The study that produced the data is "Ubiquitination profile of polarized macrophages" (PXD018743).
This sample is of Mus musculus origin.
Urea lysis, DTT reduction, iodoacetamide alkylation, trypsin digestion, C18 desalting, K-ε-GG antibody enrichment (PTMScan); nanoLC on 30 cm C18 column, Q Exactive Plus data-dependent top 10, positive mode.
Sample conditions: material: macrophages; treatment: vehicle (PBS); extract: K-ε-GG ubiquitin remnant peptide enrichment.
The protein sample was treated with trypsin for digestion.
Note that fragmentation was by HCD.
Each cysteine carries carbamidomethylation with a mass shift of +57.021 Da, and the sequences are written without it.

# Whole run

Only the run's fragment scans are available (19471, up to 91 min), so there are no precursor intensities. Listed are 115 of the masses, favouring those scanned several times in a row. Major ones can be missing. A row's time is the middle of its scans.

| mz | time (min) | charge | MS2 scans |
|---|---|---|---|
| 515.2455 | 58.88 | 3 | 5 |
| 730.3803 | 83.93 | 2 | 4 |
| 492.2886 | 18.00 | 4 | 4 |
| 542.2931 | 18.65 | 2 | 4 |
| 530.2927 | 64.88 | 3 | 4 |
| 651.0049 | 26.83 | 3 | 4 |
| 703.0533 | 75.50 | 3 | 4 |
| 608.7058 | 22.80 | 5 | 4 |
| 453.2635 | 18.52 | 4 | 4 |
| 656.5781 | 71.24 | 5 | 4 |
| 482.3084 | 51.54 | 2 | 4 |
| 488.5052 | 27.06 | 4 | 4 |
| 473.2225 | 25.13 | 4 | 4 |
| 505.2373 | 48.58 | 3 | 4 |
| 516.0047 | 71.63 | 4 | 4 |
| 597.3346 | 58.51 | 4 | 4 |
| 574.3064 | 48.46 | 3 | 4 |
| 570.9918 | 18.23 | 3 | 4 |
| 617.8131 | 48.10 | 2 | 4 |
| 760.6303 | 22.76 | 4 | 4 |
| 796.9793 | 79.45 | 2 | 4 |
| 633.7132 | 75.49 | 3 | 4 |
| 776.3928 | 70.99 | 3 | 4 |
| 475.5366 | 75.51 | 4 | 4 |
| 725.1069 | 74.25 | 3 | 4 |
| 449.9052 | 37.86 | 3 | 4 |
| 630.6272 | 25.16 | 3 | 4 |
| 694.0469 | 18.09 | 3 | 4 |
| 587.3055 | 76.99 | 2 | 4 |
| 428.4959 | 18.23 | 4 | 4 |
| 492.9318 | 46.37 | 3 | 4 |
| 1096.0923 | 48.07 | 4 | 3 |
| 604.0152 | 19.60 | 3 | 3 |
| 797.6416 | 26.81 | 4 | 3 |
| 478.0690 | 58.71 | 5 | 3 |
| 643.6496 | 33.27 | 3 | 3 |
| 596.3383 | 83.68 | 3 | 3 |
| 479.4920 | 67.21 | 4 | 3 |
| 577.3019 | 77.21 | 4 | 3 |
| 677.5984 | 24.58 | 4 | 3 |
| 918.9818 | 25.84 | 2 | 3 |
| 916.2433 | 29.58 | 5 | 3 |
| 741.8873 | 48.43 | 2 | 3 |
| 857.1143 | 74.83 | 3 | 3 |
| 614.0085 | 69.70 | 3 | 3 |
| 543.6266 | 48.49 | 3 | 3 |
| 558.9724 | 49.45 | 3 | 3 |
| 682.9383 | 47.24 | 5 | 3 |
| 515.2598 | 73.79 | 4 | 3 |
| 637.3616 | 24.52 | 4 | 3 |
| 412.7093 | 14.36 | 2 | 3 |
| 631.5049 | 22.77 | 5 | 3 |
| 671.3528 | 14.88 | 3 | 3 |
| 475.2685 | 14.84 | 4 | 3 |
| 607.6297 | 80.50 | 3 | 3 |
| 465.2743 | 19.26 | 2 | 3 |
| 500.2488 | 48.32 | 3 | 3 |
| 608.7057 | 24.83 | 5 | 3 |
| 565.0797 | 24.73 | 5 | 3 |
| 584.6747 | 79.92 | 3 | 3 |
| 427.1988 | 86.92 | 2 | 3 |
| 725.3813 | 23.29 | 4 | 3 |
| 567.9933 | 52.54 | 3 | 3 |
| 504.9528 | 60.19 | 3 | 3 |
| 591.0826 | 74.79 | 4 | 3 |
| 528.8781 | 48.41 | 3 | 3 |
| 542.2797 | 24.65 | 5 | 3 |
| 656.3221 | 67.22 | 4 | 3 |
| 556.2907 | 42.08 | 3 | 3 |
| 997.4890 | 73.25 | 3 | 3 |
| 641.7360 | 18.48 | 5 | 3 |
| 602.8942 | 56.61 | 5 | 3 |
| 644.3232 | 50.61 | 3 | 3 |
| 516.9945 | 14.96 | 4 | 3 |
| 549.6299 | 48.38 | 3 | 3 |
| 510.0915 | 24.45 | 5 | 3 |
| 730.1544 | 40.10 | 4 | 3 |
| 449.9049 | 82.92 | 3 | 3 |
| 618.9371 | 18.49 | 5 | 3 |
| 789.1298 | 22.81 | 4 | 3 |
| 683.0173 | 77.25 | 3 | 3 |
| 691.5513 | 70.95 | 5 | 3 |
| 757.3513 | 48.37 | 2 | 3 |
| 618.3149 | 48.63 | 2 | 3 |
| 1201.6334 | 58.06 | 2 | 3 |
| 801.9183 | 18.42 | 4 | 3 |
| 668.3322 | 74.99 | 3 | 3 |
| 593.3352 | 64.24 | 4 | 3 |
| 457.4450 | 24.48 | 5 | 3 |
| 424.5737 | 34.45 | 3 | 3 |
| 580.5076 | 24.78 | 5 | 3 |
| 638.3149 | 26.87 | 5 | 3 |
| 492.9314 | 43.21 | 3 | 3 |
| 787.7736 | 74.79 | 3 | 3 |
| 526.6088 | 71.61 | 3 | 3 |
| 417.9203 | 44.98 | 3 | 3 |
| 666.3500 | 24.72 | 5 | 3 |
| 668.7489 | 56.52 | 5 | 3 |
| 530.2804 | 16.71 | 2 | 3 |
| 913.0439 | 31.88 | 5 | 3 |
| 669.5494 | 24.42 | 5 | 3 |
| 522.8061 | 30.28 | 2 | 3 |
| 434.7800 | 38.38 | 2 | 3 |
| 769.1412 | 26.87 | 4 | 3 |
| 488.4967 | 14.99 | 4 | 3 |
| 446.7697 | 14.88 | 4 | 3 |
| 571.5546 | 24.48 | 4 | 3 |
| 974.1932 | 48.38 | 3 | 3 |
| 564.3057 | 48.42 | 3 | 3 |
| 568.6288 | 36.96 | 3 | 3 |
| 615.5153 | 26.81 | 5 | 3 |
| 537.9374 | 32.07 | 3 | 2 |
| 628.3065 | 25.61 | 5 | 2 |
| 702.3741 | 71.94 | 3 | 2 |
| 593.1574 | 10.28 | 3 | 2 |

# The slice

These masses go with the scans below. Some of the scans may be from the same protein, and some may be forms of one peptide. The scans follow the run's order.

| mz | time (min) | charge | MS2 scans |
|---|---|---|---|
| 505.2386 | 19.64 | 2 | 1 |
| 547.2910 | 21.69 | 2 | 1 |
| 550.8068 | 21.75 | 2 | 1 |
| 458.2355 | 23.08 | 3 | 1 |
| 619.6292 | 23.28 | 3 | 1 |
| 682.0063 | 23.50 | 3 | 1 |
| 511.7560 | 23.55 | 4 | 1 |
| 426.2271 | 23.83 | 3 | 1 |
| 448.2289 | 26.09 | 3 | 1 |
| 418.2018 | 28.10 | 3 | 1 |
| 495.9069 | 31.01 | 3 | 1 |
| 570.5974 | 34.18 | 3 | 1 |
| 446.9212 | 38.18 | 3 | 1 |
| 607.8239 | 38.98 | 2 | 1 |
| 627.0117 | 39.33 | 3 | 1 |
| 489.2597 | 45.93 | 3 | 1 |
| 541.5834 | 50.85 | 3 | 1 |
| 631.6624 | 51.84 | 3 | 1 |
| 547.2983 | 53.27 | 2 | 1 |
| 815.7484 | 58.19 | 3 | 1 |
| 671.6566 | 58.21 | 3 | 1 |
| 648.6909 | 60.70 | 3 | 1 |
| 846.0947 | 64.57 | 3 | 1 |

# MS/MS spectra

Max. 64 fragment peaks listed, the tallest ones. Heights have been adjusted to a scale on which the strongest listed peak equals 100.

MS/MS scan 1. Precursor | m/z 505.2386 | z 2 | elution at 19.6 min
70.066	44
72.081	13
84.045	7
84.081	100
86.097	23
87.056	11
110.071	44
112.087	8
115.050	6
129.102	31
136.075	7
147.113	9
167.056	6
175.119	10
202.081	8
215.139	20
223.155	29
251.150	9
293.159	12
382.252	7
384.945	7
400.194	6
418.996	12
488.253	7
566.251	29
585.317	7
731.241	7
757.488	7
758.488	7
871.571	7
Marked peaks: 175.12 y1; 566.25 y4; 202.08 b2; 87.06 a1; 84.05 immonium E-H2O; 112.09 immonium R-NH3
Peptide: NSK[GG]DFER (highly likely, 90%)
Protein: 1-phosphatidylinositol 4,5-bisphosphate phosphodiesterase gamma-2 (Plcg2, Q8CIH5)

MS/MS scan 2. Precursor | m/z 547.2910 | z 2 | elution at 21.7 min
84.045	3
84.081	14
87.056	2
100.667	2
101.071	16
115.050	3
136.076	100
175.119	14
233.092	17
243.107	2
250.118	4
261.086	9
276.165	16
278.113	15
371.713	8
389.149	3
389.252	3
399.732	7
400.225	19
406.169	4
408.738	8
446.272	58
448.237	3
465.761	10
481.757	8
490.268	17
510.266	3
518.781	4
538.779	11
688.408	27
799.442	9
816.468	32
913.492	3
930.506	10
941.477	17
Marked peaks: 175.12 y1; 276.17 y2; 389.25 y3; 446.27 y4; 688.41 y5; 816.47 y6; 408.74 y6^2; 930.51 y7; 465.76 y7^2; 278.11 b2; 406.17 b3; 799.44 y6-NH3; 399.73 y6-H2O^2; 400.23 y6-NH3^2; 913.49 y7-NH3; 261.09 b2-NH3; 389.15 b3-NH3; 250.12 a2; 538.78 parent-NH3^2; 243.11 NQ internal; 84.05 immonium Q-NH3; 87.06 immonium N; 101.07 immonium Q; 136.08 immonium Y
Peptide: YNQK[GG]GLTR (almost certain, 99%)
Protein: 1-phosphatidylinositol 4,5-bisphosphate phosphodiesterase gamma-2 (Plcg2, Q8CIH5)

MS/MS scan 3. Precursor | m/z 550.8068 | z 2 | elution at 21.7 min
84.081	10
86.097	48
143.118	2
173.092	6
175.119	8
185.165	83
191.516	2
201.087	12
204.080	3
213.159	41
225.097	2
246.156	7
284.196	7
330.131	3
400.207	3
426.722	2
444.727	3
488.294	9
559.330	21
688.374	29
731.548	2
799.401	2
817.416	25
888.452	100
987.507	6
Marked peaks: 175.12 y1; 246.16 y2; 488.29 y3; 559.33 y4; 688.37 y5; 817.42 y6; 888.45 y7; 444.73 y7^2; 213.16 b2; 284.20 b3; 799.40 y6-H2O; 400.21 y6-H2O^2; 185.17 a2; 173.09 AE-CO internal; 201.09 AE internal; 330.13 AEE internal; 86.10 immonium L/I
Peptide: LVAEEAK[GG]AR (almost certain, 99%)
Protein: Induced myeloid leukemia cell differentiation protein Mcl-1 homolog (Mcl1, P97287)

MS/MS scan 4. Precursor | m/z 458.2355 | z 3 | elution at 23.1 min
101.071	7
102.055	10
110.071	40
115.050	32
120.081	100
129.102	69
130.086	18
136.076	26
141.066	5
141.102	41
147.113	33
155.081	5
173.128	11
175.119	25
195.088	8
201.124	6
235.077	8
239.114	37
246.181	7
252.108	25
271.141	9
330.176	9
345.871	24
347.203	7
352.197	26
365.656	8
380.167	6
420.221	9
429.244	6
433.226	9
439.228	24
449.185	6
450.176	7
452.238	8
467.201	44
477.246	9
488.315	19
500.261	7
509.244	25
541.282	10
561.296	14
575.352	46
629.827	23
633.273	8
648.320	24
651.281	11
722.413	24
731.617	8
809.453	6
Marked peaks: 147.11 y1; 246.18 y2; 488.32 y3; 575.35 y4; 722.41 y5; 809.45 y6; 561.30 y9^2; 629.83 y10^2; 420.22 y10^3; 252.11 b2; 380.17 b3; 467.20 b4; 651.28 b6; 129.10 y1-H2O; 130.09 y1-NH3; 449.19 b4-H2O; 450.18 b4-NH3; 633.27 b6-H2O; 452.24 parent-H2O^3; 330.18 SK[GG] internal; 429.24 SK[GG]V internal; 477.25 FSK[GG] internal; 101.07 immonium Q; 110.07 immonium H; 120.08 immonium F
Peptide: NHQSPSFSK[GG]VK (almost certain, 99%)
Protein: BCLAF1 and THRAP3 family member 3 (Bclaf3, A2AG58)

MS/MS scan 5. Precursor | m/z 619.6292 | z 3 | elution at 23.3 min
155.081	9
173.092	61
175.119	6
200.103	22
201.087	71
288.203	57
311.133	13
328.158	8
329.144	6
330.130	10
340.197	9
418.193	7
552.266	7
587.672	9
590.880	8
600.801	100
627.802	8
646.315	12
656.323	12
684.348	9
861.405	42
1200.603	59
Marked peaks: 175.12 y1; 288.20 y2; 646.32 y5; 861.41 y7; 1200.60 y9; 600.80 y9^2; 201.09 b2; 330.13 b3; 656.32 y10-NH3^2; 173.09 a2; 200.10 AQ internal; 311.13 EAQ-H2O internal; 329.14 EAQ internal; 340.20 PK[GG] internal
Peptide: AEEAQQPK[GG]SQENDIR (almost certain, 99%)
Protein: Guanine nucleotide exchange factor VAV3 (Vav3, Q9R0C8)

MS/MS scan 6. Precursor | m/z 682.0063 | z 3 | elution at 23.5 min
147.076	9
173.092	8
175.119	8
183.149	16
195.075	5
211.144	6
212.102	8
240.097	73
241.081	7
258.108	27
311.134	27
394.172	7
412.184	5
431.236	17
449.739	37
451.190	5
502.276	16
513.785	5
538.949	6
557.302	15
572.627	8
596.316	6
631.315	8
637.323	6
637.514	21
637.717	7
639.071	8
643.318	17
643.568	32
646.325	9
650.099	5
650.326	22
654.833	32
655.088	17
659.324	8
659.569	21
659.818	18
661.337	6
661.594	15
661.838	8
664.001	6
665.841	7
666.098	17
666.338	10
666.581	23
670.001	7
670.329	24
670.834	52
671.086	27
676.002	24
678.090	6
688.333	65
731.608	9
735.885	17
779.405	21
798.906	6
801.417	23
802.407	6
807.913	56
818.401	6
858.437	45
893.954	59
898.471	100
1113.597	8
Marked peaks: 175.12 y1; 431.24 y5; 502.28 y6; 631.32 y7; 688.33 y8; 801.42 y9; 898.47 y10; 449.74 y10^2; 513.79 y11^2; 1113.60 y12; 557.30 y12^2; 735.89 y14^2; 779.41 y15^2; 807.91 y16^2; 858.44 y17^2; 572.63 y17^3; 893.95 y18^2; 258.11 b2; 670.33 y8-H2O; 798.91 y16-H2O^2; 240.10 b2-H2O; 241.08 b2-NH3; 311.13 b3-H2O; 412.18 b4-H2O; 676.00 parent-H2O^3; 173.09 AT internal; 183.15 PL-CO internal; 211.14 PL internal
Peptide: EQATGSK[GG]DSKPLGEAGAAGR (almost certain, 99%)
Protein: Induced myeloid leukemia cell differentiation protein Mcl-1 homolog (Mcl1, P97287)

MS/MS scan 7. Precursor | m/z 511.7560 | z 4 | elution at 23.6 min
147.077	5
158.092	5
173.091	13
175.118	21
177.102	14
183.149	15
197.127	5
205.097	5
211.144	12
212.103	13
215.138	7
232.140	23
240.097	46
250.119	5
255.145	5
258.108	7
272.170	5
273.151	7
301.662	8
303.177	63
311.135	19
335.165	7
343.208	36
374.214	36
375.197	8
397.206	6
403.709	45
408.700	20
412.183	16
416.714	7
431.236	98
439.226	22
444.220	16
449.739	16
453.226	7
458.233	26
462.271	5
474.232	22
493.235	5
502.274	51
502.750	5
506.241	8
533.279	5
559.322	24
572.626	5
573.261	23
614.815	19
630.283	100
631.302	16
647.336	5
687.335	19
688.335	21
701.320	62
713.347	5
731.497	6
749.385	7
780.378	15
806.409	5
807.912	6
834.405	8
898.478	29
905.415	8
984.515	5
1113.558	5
Same neutral mass as scan 6, at another charge and at about the same time. The peaks in common include that scan's y1, y5, y6, y8, y10, y10^2, y16^2 and y17^3.
Marked peaks: 175.12 y1; 232.14 y2; 303.18 y3; 374.21 y4; 431.24 y5; 502.27 y6; 688.34 y8; 898.48 y10; 449.74 y10^2; 614.82 y13^2; 807.91 y16^2; 572.63 y17^3; 258.11 b2; 158.09 y1-NH3; 240.10 b2-H2O; 311.14 b3-H2O; 412.18 b4-H2O; 173.09 AT internal; 183.15 PL-CO internal; 211.14 PL internal; 397.21 PLGE internal
Peptide: EQATGSK[GG]DSKPLGEAGAAGR (highly likely, 90%) or EQATGSKDSK[GG]PLGEAGAAGR (less likely, 5%)
The site of the modification is ambiguous.
Protein: Induced myeloid leukemia cell differentiation protein Mcl-1 homolog (Mcl1, P97287)

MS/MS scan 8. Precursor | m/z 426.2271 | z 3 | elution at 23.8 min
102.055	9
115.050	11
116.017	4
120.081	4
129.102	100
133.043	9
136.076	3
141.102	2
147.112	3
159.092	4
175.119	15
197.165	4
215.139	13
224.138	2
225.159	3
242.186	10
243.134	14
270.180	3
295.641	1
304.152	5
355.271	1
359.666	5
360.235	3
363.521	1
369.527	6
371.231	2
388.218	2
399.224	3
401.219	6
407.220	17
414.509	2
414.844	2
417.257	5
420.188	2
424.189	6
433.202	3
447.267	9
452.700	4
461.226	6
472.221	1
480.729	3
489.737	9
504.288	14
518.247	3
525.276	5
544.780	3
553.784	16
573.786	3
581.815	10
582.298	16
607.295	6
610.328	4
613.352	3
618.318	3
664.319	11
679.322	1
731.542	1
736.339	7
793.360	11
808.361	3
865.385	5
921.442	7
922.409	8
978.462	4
Marked peaks: 175.12 y1; 417.26 y2; 504.29 y3; 664.32 y4; 793.36 y5; 922.41 y6; 518.25 y7^2; 582.30 y8^2; 242.19 b2; 355.27 b3; 613.35 b5; 452.70 y6-H2O^2; 573.79 y8-NH3^2; 225.16 b2-NH3; 371.23 KLE internal; 102.06 immonium E; 133.04 immonium C(cam)
Peptide: LKLEECSK[GG]R (almost certain, 99%)
Protein: Guanine nucleotide exchange factor VAV3 (Vav3, Q9R0C8)

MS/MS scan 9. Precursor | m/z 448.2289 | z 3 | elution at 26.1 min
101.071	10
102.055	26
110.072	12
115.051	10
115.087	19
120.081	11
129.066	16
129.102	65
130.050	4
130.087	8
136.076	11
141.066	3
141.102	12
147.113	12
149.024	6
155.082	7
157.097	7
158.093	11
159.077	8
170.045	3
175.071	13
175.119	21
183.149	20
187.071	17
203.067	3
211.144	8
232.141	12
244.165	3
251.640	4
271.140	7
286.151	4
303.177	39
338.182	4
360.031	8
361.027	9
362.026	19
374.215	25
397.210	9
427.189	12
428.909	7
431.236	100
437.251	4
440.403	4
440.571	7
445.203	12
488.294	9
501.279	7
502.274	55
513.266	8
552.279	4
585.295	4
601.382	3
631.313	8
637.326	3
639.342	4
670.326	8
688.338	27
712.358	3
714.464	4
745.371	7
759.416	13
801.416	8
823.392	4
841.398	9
Compared with scan 7, the neutral mass is about 701.33 Da lighter. Shared peaks include scan 7's y1, y2, y3, y4, y5, y6 and y8.
Marked peaks: 175.12 y1; 232.14 y2; 303.18 y3; 374.22 y4; 431.24 y5; 502.27 y6; 251.64 y6^2; 631.31 y7; 688.34 y8; 801.42 y9; 203.07 b2; 445.20 b3; 712.36 b6; 841.40 b7; 158.09 y1-NH3; 286.15 y3-NH3; 670.33 y8-H2O; 427.19 b3-H2O; 637.33 b5-H2O; 823.39 b7-H2O; 175.07 a2; 101.07 AG-CO internal; 129.07 AG internal; 159.08 GE-CO internal; 183.15 PL-CO internal; 187.07 GE internal; 211.14 PL internal; 271.14 AGAA internal; 397.21 PLGE internal; 102.06 immonium E
Peptide: DSK[GG]PLGEAGAAGR (almost certain, 99%)
Protein: Induced myeloid leukemia cell differentiation protein Mcl-1 homolog (Mcl1, P97287)

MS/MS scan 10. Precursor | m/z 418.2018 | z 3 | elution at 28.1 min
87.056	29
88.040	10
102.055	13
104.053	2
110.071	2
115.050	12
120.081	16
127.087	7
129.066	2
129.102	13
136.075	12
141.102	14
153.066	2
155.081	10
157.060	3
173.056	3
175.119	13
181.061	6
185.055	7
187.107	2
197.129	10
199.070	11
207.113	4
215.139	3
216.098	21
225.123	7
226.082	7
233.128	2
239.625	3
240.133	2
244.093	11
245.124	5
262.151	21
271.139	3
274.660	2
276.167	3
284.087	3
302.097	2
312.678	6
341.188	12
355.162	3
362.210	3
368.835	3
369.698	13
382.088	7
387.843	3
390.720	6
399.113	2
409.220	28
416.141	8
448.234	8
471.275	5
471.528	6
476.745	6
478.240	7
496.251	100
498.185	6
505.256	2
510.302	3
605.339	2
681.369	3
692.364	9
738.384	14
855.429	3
Marked peaks: 175.12 y1; 262.15 y2; 409.22 y3; 496.25 y4; 738.38 y5; 369.70 y5^2; 476.75 y7^2; 505.26 y8^2; 244.09 b2; 416.14 b4; 245.12 y2-NH3; 478.24 y4-H2O; 239.63 y4-H2O^2; 226.08 b2-H2O; 284.09 b3-NH3; 399.11 b4-NH3; 498.19 b5-NH3; 87.06 a1; 216.10 a2; 173.06 GD internal; 302.10 EGD internal; 88.04 immonium D; 102.06 immonium E; 120.08 immonium F
Peptide: NEGDVK[GG]SFSR (almost certain, 99%)
Protein: Induced myeloid leukemia cell differentiation protein Mcl-1 homolog (Mcl1, P97287)

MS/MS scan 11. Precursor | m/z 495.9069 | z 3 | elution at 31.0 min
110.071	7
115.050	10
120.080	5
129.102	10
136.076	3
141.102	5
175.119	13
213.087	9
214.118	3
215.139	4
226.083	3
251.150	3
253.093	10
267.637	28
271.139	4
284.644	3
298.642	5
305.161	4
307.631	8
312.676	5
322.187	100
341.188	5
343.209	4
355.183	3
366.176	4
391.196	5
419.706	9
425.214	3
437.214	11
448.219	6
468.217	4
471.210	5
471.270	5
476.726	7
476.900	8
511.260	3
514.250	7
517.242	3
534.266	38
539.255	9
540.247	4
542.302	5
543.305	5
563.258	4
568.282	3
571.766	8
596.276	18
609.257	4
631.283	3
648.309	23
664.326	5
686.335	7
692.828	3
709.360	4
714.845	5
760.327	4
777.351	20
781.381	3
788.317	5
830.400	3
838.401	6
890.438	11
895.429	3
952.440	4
Marked peaks: 175.12 y1; 322.19 y2; 437.21 y3; 534.27 y4; 267.64 y4^2; 648.31 y5; 777.35 y6; 890.44 y7; 514.25 y8^2; 571.77 y9^2; 692.83 y10^2; 596.28 b4; 298.64 b4^2; 709.36 b5; 355.18 b5^2; 838.40 b6; 419.71 b6^2; 952.44 b7; 476.73 b7^2; 305.16 y2-NH3; 517.24 y4-NH3; 631.28 y5-NH3; 760.33 y6-NH3; 468.22 b7-NH3^2; 568.28 a4; 213.09 PD internal; 251.15 HL internal; 253.09 DH internal; 366.18 DHL internal; 110.07 immonium H; 120.08 immonium F
Peptide: TK[GG]DHLENPDFR (almost certain, 99%)
Protein: 1-phosphatidylinositol 4,5-bisphosphate phosphodiesterase gamma-2 (Plcg2, Q8CIH5)

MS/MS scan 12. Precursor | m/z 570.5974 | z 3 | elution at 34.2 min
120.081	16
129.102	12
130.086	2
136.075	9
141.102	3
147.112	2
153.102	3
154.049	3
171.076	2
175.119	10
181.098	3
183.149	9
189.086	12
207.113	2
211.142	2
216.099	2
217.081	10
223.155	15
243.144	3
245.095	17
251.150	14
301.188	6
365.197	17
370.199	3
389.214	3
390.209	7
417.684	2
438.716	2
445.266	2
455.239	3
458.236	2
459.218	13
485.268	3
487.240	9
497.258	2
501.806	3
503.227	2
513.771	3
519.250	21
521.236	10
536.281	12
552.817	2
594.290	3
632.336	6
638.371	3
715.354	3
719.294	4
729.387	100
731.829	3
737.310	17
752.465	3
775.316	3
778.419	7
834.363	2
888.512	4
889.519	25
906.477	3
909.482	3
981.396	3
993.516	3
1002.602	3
Marked peaks: 175.12 y1; 390.21 y3; 519.25 y4; 632.34 y5; 729.39 y6; 365.20 y6^2; 438.72 y7^2; 487.24 y8^2; 217.08 b2; 459.22 b3; 737.31 b5; 834.36 b6; 417.68 b6^2; 981.40 b7; 909.48 y8-CH4SO; 455.24 y8-CH4SO^2; 719.29 b5-H2O; 189.09 a2; 183.15 PL-CO internal; 211.14 PL internal; 216.10 SQ internal; 245.10 PM[Oxidation] internal; 521.24 K[GG]YD internal; 136.08 immonium Y
Peptide: SEK[GG]YDPM[Oxidation]PLESQR (almost certain, 99%)
Protein: 1-phosphatidylinositol 4,5-bisphosphate phosphodiesterase gamma-2 (Plcg2, Q8CIH5)

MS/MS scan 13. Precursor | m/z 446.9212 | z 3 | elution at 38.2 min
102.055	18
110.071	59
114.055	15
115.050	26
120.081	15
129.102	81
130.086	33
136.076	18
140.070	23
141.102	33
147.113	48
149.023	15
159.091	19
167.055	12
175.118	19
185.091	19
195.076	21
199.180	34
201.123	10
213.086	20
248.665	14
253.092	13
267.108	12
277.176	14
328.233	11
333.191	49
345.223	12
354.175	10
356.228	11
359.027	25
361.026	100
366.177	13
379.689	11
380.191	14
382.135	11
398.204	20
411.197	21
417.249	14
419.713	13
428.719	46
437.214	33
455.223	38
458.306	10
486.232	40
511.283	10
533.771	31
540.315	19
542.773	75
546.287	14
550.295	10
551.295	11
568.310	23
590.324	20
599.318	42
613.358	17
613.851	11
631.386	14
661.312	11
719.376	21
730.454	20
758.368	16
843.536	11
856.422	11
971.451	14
Marked peaks: 175.12 y1; 631.39 y4; 730.45 y5; 843.54 y6; 613.36 y10^2; 114.06 b1; 110.07 immonium H
Peptide: [Acetyl]-ASSAHLVTIK[GG]R (highly likely, 90%)
Protein: Proliferation marker protein Ki-67 (Mki67, E9PVX6)

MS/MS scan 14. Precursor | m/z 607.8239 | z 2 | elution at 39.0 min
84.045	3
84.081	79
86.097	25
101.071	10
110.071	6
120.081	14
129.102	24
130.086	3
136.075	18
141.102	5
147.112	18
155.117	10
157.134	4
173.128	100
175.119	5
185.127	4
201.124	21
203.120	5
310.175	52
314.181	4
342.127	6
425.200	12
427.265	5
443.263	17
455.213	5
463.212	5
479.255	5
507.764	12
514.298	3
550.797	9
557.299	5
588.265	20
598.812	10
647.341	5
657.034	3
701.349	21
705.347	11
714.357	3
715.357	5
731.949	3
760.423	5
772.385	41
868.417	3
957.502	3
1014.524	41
Marked peaks: 147.11 y1; 310.18 y2; 425.20 y3; 588.27 y4; 701.35 y5; 772.39 y6; 1014.52 y7; 507.76 y7^2; 557.30 y8^2; 201.12 b2; 443.26 b3; 514.30 b4; 129.10 y1-H2O; 130.09 y1-NH3; 173.13 a2; 598.81 parent-H2O^2; 157.13 AL-CO internal; 185.13 AL internal; 314.18 K[GG]A internal; 427.27 K[GG]AL internal; 84.08 immonium K-NH3; 86.10 immonium L/I; 136.08 immonium Y
Peptide: TVK[GG]ALYDYK (almost certain, 99%)
Protein: 1-phosphatidylinositol 4,5-bisphosphate phosphodiesterase gamma-2 (Plcg2, Q8CIH5)

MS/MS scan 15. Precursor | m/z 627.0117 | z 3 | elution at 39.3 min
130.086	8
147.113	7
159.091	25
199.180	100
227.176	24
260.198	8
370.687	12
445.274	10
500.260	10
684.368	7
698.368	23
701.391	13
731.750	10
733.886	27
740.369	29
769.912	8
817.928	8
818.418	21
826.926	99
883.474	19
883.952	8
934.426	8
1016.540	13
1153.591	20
Marked peaks: 147.11 y1; 260.20 y2; 445.27 y4; 701.39 y6; 1016.54 y9; 1153.59 y10; 698.37 y11^2; 733.89 y12^2; 826.93 y13^2; 883.47 y14^2; 227.18 b2; 130.09 y1-NH3; 684.37 y6-NH3; 500.26 y9-NH3^2; 817.93 y13-H2O^2; 818.42 y13-NH3^2; 199.18 a2; 159.09 immonium W
Peptide: IIWAK[GG]HSEVQQANLK (almost certain, 99%)
Protein: Coatomer subunit beta' (Copb2, O55029)

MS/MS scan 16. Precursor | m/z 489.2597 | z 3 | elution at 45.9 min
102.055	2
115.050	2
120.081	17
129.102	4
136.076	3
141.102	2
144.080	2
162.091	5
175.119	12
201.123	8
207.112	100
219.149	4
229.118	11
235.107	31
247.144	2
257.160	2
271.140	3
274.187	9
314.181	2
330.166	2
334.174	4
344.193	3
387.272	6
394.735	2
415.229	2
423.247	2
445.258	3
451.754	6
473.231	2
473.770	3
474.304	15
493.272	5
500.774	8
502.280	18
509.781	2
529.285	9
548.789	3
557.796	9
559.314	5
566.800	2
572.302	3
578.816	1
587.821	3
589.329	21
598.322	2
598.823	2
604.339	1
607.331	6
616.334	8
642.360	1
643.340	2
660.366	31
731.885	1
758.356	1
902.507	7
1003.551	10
Marked peaks: 175.12 y1; 274.19 y2; 387.27 y3; 474.30 y4; 589.33 y5; 660.37 y6; 902.51 y7; 451.75 y7^2; 1003.55 y8; 502.28 y8^2; 566.80 y9^2; 616.33 y10^2; 235.11 b2; 334.17 b3; 257.16 y2-NH3; 572.30 y5-NH3; 642.36 y6-H2O; 643.34 y6-NH3; 493.27 y8-H2O^2; 557.80 y9-H2O^2; 607.33 y10-H2O^2; 207.11 a2; 201.12 SI internal; 219.15 FV-CO internal; 229.12 VE internal; 247.14 FV internal; 314.18 K[GG]A internal; 330.17 VET internal; 344.19 TK[GG] internal; 415.23 TK[GG]A internal; 473.23 ETK[GG] internal; 102.06 immonium E; 120.08 immonium F
Peptide: SFVETK[GG]ADSIVR (almost certain, 99%)
Protein: 1-phosphatidylinositol 4,5-bisphosphate phosphodiesterase gamma-2 (Plcg2, Q8CIH5)

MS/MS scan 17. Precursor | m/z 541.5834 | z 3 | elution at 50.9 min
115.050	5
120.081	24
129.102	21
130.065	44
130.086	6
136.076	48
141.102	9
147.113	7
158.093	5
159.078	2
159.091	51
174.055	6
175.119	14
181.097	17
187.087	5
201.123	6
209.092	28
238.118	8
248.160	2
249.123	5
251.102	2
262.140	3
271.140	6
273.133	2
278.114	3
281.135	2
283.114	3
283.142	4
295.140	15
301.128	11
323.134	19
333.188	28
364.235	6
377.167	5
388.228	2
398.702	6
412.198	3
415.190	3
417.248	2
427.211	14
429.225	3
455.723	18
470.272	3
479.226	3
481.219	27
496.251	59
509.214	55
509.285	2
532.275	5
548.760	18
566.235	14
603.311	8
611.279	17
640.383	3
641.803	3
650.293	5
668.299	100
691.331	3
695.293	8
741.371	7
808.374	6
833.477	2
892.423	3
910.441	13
Marked peaks: 175.12 y1; 333.19 y3; 496.25 y4; 611.28 y5; 668.30 y6; 910.44 y7; 455.72 y7^2; 548.76 y8^2; 641.80 y9^2; 158.09 y1-NH3; 479.23 y4-NH3; 650.29 y6-H2O; 892.42 y7-H2O; 209.09 b2-H2O; 323.13 b4-H2O; 509.21 b5-H2O; 695.29 b6-H2O; 115.05 GG internal; 159.08 GT internal; 301.13 GGW internal; 415.19 K[GG]GD internal; 429.23 WK[GG] internal; 136.08 immonium Y; 159.09 immonium W
Peptide: EPGGWWK[GG]GDYGTR (almost certain, 99%)
Protein: 1-phosphatidylinositol 4,5-bisphosphate phosphodiesterase gamma-2 (Plcg2, Q8CIH5)

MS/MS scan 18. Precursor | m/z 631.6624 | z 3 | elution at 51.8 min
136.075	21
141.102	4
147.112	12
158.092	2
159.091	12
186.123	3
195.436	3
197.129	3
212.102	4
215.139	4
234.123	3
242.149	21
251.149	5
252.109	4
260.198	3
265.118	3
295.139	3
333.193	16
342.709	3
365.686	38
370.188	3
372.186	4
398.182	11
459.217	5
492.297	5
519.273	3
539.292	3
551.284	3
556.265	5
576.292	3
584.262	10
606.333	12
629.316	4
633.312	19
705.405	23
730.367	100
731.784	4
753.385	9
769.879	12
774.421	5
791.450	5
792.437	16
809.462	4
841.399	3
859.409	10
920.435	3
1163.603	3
Marked peaks: 147.11 y1; 333.19 y2; 519.27 y3; 576.29 y4; 633.31 y5; 730.37 y6; 365.69 y6^2; 859.41 y7; 551.28 y8^2; 769.88 y12^2; 242.15 b3; 492.30 b5; 606.33 b6; 705.41 b7; 792.44 b8; 1163.60 b10; 841.40 y7-H2O; 774.42 b8-H2O; 212.10 PGG internal; 251.15 IH internal; 252.11 HN internal; 372.19 K[GG]E internal; 398.18 PGGW internal; 459.22 SK[GG]E internal; 584.26 PGGWW internal; 159.09 immonium W
Peptide: GALIHNVSK[GG]EPGGWWK (almost certain, 99%)
Protein: 1-phosphatidylinositol 4,5-bisphosphate phosphodiesterase gamma-2 (Plcg2, Q8CIH5)

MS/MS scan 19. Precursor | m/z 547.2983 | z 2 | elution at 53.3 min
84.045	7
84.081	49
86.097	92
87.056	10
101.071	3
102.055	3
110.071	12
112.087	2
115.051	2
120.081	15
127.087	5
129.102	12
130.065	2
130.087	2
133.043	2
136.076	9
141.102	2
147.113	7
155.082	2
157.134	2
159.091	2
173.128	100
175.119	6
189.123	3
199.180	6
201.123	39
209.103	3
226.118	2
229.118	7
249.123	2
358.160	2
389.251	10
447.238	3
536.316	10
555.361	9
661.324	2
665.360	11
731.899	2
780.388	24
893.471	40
Marked peaks: 147.11 y1; 389.25 y2; 536.32 y3; 665.36 y4; 780.39 y5; 893.47 y6; 447.24 y6^2; 201.12 b2; 129.10 y1-H2O; 130.09 y1-NH3; 173.13 a2; 229.12 LD internal; 358.16 LDE internal; 84.05 immonium E-H2O; 84.08 immonium K-NH3; 86.10 immonium L/I; 102.06 immonium E; 120.08 immonium F
Peptide: SILDEFK[GG]K (almost certain, 99%)
Protein: 1-phosphatidylinositol 4,5-bisphosphate phosphodiesterase gamma-2 (Plcg2, Q8CIH5)

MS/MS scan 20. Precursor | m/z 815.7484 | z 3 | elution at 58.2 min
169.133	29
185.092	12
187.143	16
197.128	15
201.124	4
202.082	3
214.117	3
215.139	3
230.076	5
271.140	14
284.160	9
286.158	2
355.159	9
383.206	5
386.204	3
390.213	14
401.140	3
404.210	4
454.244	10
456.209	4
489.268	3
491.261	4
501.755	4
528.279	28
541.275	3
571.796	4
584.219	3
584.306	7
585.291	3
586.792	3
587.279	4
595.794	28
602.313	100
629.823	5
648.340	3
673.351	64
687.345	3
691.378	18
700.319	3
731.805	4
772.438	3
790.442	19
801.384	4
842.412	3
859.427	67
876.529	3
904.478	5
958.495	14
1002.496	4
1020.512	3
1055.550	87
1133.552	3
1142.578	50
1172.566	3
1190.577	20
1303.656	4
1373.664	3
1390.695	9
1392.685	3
Marked peaks: 404.21 y3; 602.31 y5; 673.35 y6; 859.43 y7; 958.50 y8; 1055.55 y9; 528.28 y9^2; 1142.58 y10; 571.80 y10^2; 390.21 b2; 491.26 b3; 691.38 b5; 790.44 b6; 904.48 b7; 1133.55 b9; 1190.58 b10; 595.79 b10^2; 1303.66 b11; 1390.70 b12; 386.20 y3-H2O; 584.31 y5-H2O; 585.29 y5-NH3; 842.41 y7-NH3; 648.34 y12-NH3^2; 772.44 b6-H2O; 1002.50 b8-NH3; 1172.57 b10-H2O; 586.79 b10-H2O^2; 587.28 b10-NH3^2; 1373.66 b12-NH3; 687.35 b12-NH3^2; 169.13 PV-CO internal; 185.09 SP internal; 197.13 PV internal; 201.12 TV internal; 202.08 ND-CO internal; 214.12 VN internal; 230.08 ND internal; 284.16 SPV internal; 383.21 PVW internal; 401.14 NDNG internal; 454.24 PVWA internal; 456.21 PTQE internal
Peptide: FK[GG]TTVVNDNGLSPVWAPTQEK (almost certain, 99%)
Protein: 1-phosphatidylinositol 4,5-bisphosphate phosphodiesterase gamma-2 (Plcg2, Q8CIH5)

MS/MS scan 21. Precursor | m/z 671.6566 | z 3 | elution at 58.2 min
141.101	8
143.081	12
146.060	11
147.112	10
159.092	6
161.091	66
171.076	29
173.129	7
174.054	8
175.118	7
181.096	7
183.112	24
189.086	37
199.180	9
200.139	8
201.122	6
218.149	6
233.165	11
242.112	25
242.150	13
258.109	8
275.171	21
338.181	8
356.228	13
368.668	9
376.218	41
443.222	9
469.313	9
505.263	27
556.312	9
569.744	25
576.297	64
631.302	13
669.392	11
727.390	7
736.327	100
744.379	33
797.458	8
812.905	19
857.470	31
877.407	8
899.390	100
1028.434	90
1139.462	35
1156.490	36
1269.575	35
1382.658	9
Marked peaks: 147.11 y1; 218.15 y2; 275.17 y3; 376.22 y4; 505.26 y5; 576.30 y6; 736.33 y7; 368.67 y7^2; 899.39 y8; 1028.43 y9; 1156.49 y10; 1269.58 y11; 1382.66 y12; 812.91 y13^2; 189.09 b2; 631.30 b5; 857.47 b7; 200.14 y2-H2O; 201.12 y2-NH3; 1139.46 y10-NH3; 569.74 y10-H2O^2; 171.08 b2-H2O; 242.11 b3-H2O; 161.09 a2; 242.15 LQ internal; 258.11 QE internal; 356.23 K[GG]L internal; 443.22 AEK[GG] internal; 469.31 K[GG]LL internal; 556.31 AEK[GG]L internal
Peptide: TSAEK[GG]LLQEYCAETGAK (almost certain, 99%)
Protein: 1-phosphatidylinositol 4,5-bisphosphate phosphodiesterase gamma-2 (Plcg2, Q8CIH5)

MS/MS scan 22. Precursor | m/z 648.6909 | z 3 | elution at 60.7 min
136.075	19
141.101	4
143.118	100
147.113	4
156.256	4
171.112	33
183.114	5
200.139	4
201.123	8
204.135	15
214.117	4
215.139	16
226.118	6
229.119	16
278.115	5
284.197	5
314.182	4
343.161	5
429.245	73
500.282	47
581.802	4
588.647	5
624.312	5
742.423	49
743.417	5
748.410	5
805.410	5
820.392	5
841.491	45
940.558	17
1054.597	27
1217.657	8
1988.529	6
Marked peaks: 147.11 y1; 204.14 y2; 429.25 y4; 500.28 y5; 742.42 y6; 841.49 y7; 940.56 y8; 1054.60 y9; 1217.66 y10; 171.11 b2; 284.20 b3; 314.18 y3-H2O; 143.12 a2; 201.12 LD-CO internal; 214.12 NV internal; 226.12 PQ internal; 229.12 LD internal; 278.12 YN internal; 343.16 DLN internal; 136.08 immonium Y
Peptide: GILDLNTYNVVK[GG]APQGK (almost certain, 99%)
Protein: 1-phosphatidylinositol 4,5-bisphosphate phosphodiesterase gamma-2 (Plcg2, Q8CIH5)

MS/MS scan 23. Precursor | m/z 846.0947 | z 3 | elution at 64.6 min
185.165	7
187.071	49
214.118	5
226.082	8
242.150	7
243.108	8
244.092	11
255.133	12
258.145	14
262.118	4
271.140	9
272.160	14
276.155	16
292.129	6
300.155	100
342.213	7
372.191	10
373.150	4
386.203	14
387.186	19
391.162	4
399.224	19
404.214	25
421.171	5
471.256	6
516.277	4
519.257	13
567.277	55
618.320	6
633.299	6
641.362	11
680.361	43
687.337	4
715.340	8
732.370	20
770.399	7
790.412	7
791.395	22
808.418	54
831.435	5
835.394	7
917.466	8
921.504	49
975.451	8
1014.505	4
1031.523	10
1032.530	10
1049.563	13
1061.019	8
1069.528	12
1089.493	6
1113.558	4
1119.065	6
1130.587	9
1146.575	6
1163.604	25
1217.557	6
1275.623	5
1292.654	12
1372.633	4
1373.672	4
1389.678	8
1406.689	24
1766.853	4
Marked peaks: 276.16 y2; 404.21 y3; 567.28 y4; 680.36 y5; 808.42 y6; 921.50 y7; 1049.56 y8; 1163.60 y9; 1292.65 y10; 1406.69 y11; 1069.53 y16^2; 1119.07 y17^2; 187.07 b2; 300.16 b3; 399.22 b4; 641.36 b5; 770.40 b6; 917.47 b7; 1031.52 b8; 1130.59 b9; 1373.67 b11; 687.34 b11^2; 258.15 y2-H2O; 386.20 y3-H2O; 387.19 y3-NH3; 790.41 y6-H2O; 791.40 y6-NH3; 1032.53 y8-NH3; 516.28 y8-H2O^2; 1146.58 y9-NH3; 1275.62 y10-NH3; 1061.02 y16-NH3^2; 1113.56 b9-NH3; 272.16 a3; 214.12 NV internal; 226.08 NE-H2O internal; 242.15 QL internal; 243.11 NQ internal; 244.09 NE internal; 262.12 FN internal; 292.13 YQ internal; 342.21 VK[GG] internal; 372.19 K[GG]E internal; 373.15 EFN-H2O internal; 391.16 EFN internal; 421.17 YQE internal; 471.26 VK[GG]E internal; 519.26 K[GG]EF internal; 618.32 VK[GG]EF internal; 633.30 K[GG]EFN internal
Peptide: DALVK[GG]EFNVNENQLQLYQEK (almost certain, 99%)
Protein: 1-phosphatidylinositol 4,5-bisphosphate phosphodiesterase gamma-2 (Plcg2, Q8CIH5)

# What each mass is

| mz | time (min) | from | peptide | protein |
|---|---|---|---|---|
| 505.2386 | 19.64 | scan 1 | NSK[GG]DFER | Plcg2 |
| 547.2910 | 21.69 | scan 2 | YNQK[GG]GLTR | Plcg2 |
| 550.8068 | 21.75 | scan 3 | LVAEEAK[GG]AR | Mcl1 |
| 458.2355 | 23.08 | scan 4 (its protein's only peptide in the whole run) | NHQSPSFSK[GG]VK | Bclaf3 (rests on one peptide) |
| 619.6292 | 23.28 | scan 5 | AEEAQQPK[GG]SQENDIR | Vav3 |
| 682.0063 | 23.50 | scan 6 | EQATGSK[GG]DSKPLGEAGAAGR | Mcl1 |
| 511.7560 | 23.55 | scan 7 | EQATGSK[GG]DSKPLGEAGAAGR (site uncertain) | Mcl1 |
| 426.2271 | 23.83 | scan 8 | LKLEECSK[GG]R | Vav3 |
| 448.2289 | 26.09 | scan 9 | DSK[GG]PLGEAGAAGR | Mcl1 |
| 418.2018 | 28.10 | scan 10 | NEGDVK[GG]SFSR | Mcl1 |
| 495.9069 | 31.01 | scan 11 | TK[GG]DHLENPDFR | Plcg2 |
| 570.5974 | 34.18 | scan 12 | SEK[GG]YDPM[Oxidation]PLESQR | Plcg2 |
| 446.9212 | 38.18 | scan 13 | [Acetyl]-ASSAHLVTIK[GG]R | Mki67 |
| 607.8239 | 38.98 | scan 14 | TVK[GG]ALYDYK | Plcg2 |
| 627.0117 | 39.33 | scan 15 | IIWAK[GG]HSEVQQANLK | Copb2 |
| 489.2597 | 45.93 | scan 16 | SFVETK[GG]ADSIVR | Plcg2 |
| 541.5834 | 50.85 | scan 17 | EPGGWWK[GG]GDYGTR | Plcg2 |
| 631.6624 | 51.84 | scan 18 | GALIHNVSK[GG]EPGGWWK | Plcg2 |
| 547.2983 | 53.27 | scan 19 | SILDEFK[GG]K | Plcg2 |
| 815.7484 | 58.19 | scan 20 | FK[GG]TTVVNDNGLSPVWAPTQEK | Plcg2 |
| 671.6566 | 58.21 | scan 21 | TSAEK[GG]LLQEYCAETGAK | Plcg2 |
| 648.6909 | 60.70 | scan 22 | GILDLNTYNVVK[GG]APQGK | Plcg2 |
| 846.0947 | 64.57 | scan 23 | DALVK[GG]EFNVNENQLQLYQEK | Plcg2 |

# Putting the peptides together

- Scans 1, 2, 11, 12, 14, 16, 17, 18, 19, 20, 21, 22 and 23: 13 peptides of 1-phosphatidylinositol 4,5-bisphosphate phosphodiesterase gamma-2 (Plcg2, Q8CIH5). These scans cover residues 78-84, 216-223, 541-557, 773-781, 793-814, 851-867, 943-953, 957-968, 977-984, 1045-1057, 1099-1119 and 1229-1248 of its 1265 residues.
- Scans 3, 6, 7, 9 and 10: 4 peptides of Induced myeloid leukemia cell differentiation protein Mcl-1 homolog (Mcl1, P97287). These scans cover residues 33-41, 169-188 and 220-229 of its 331 residues.
- Scans 5 and 8: 2 peptides of Guanine nucleotide exchange factor VAV3 (Vav3, Q9R0C8). These scans cover residues 179-193 and 304-312 of its 847 residues.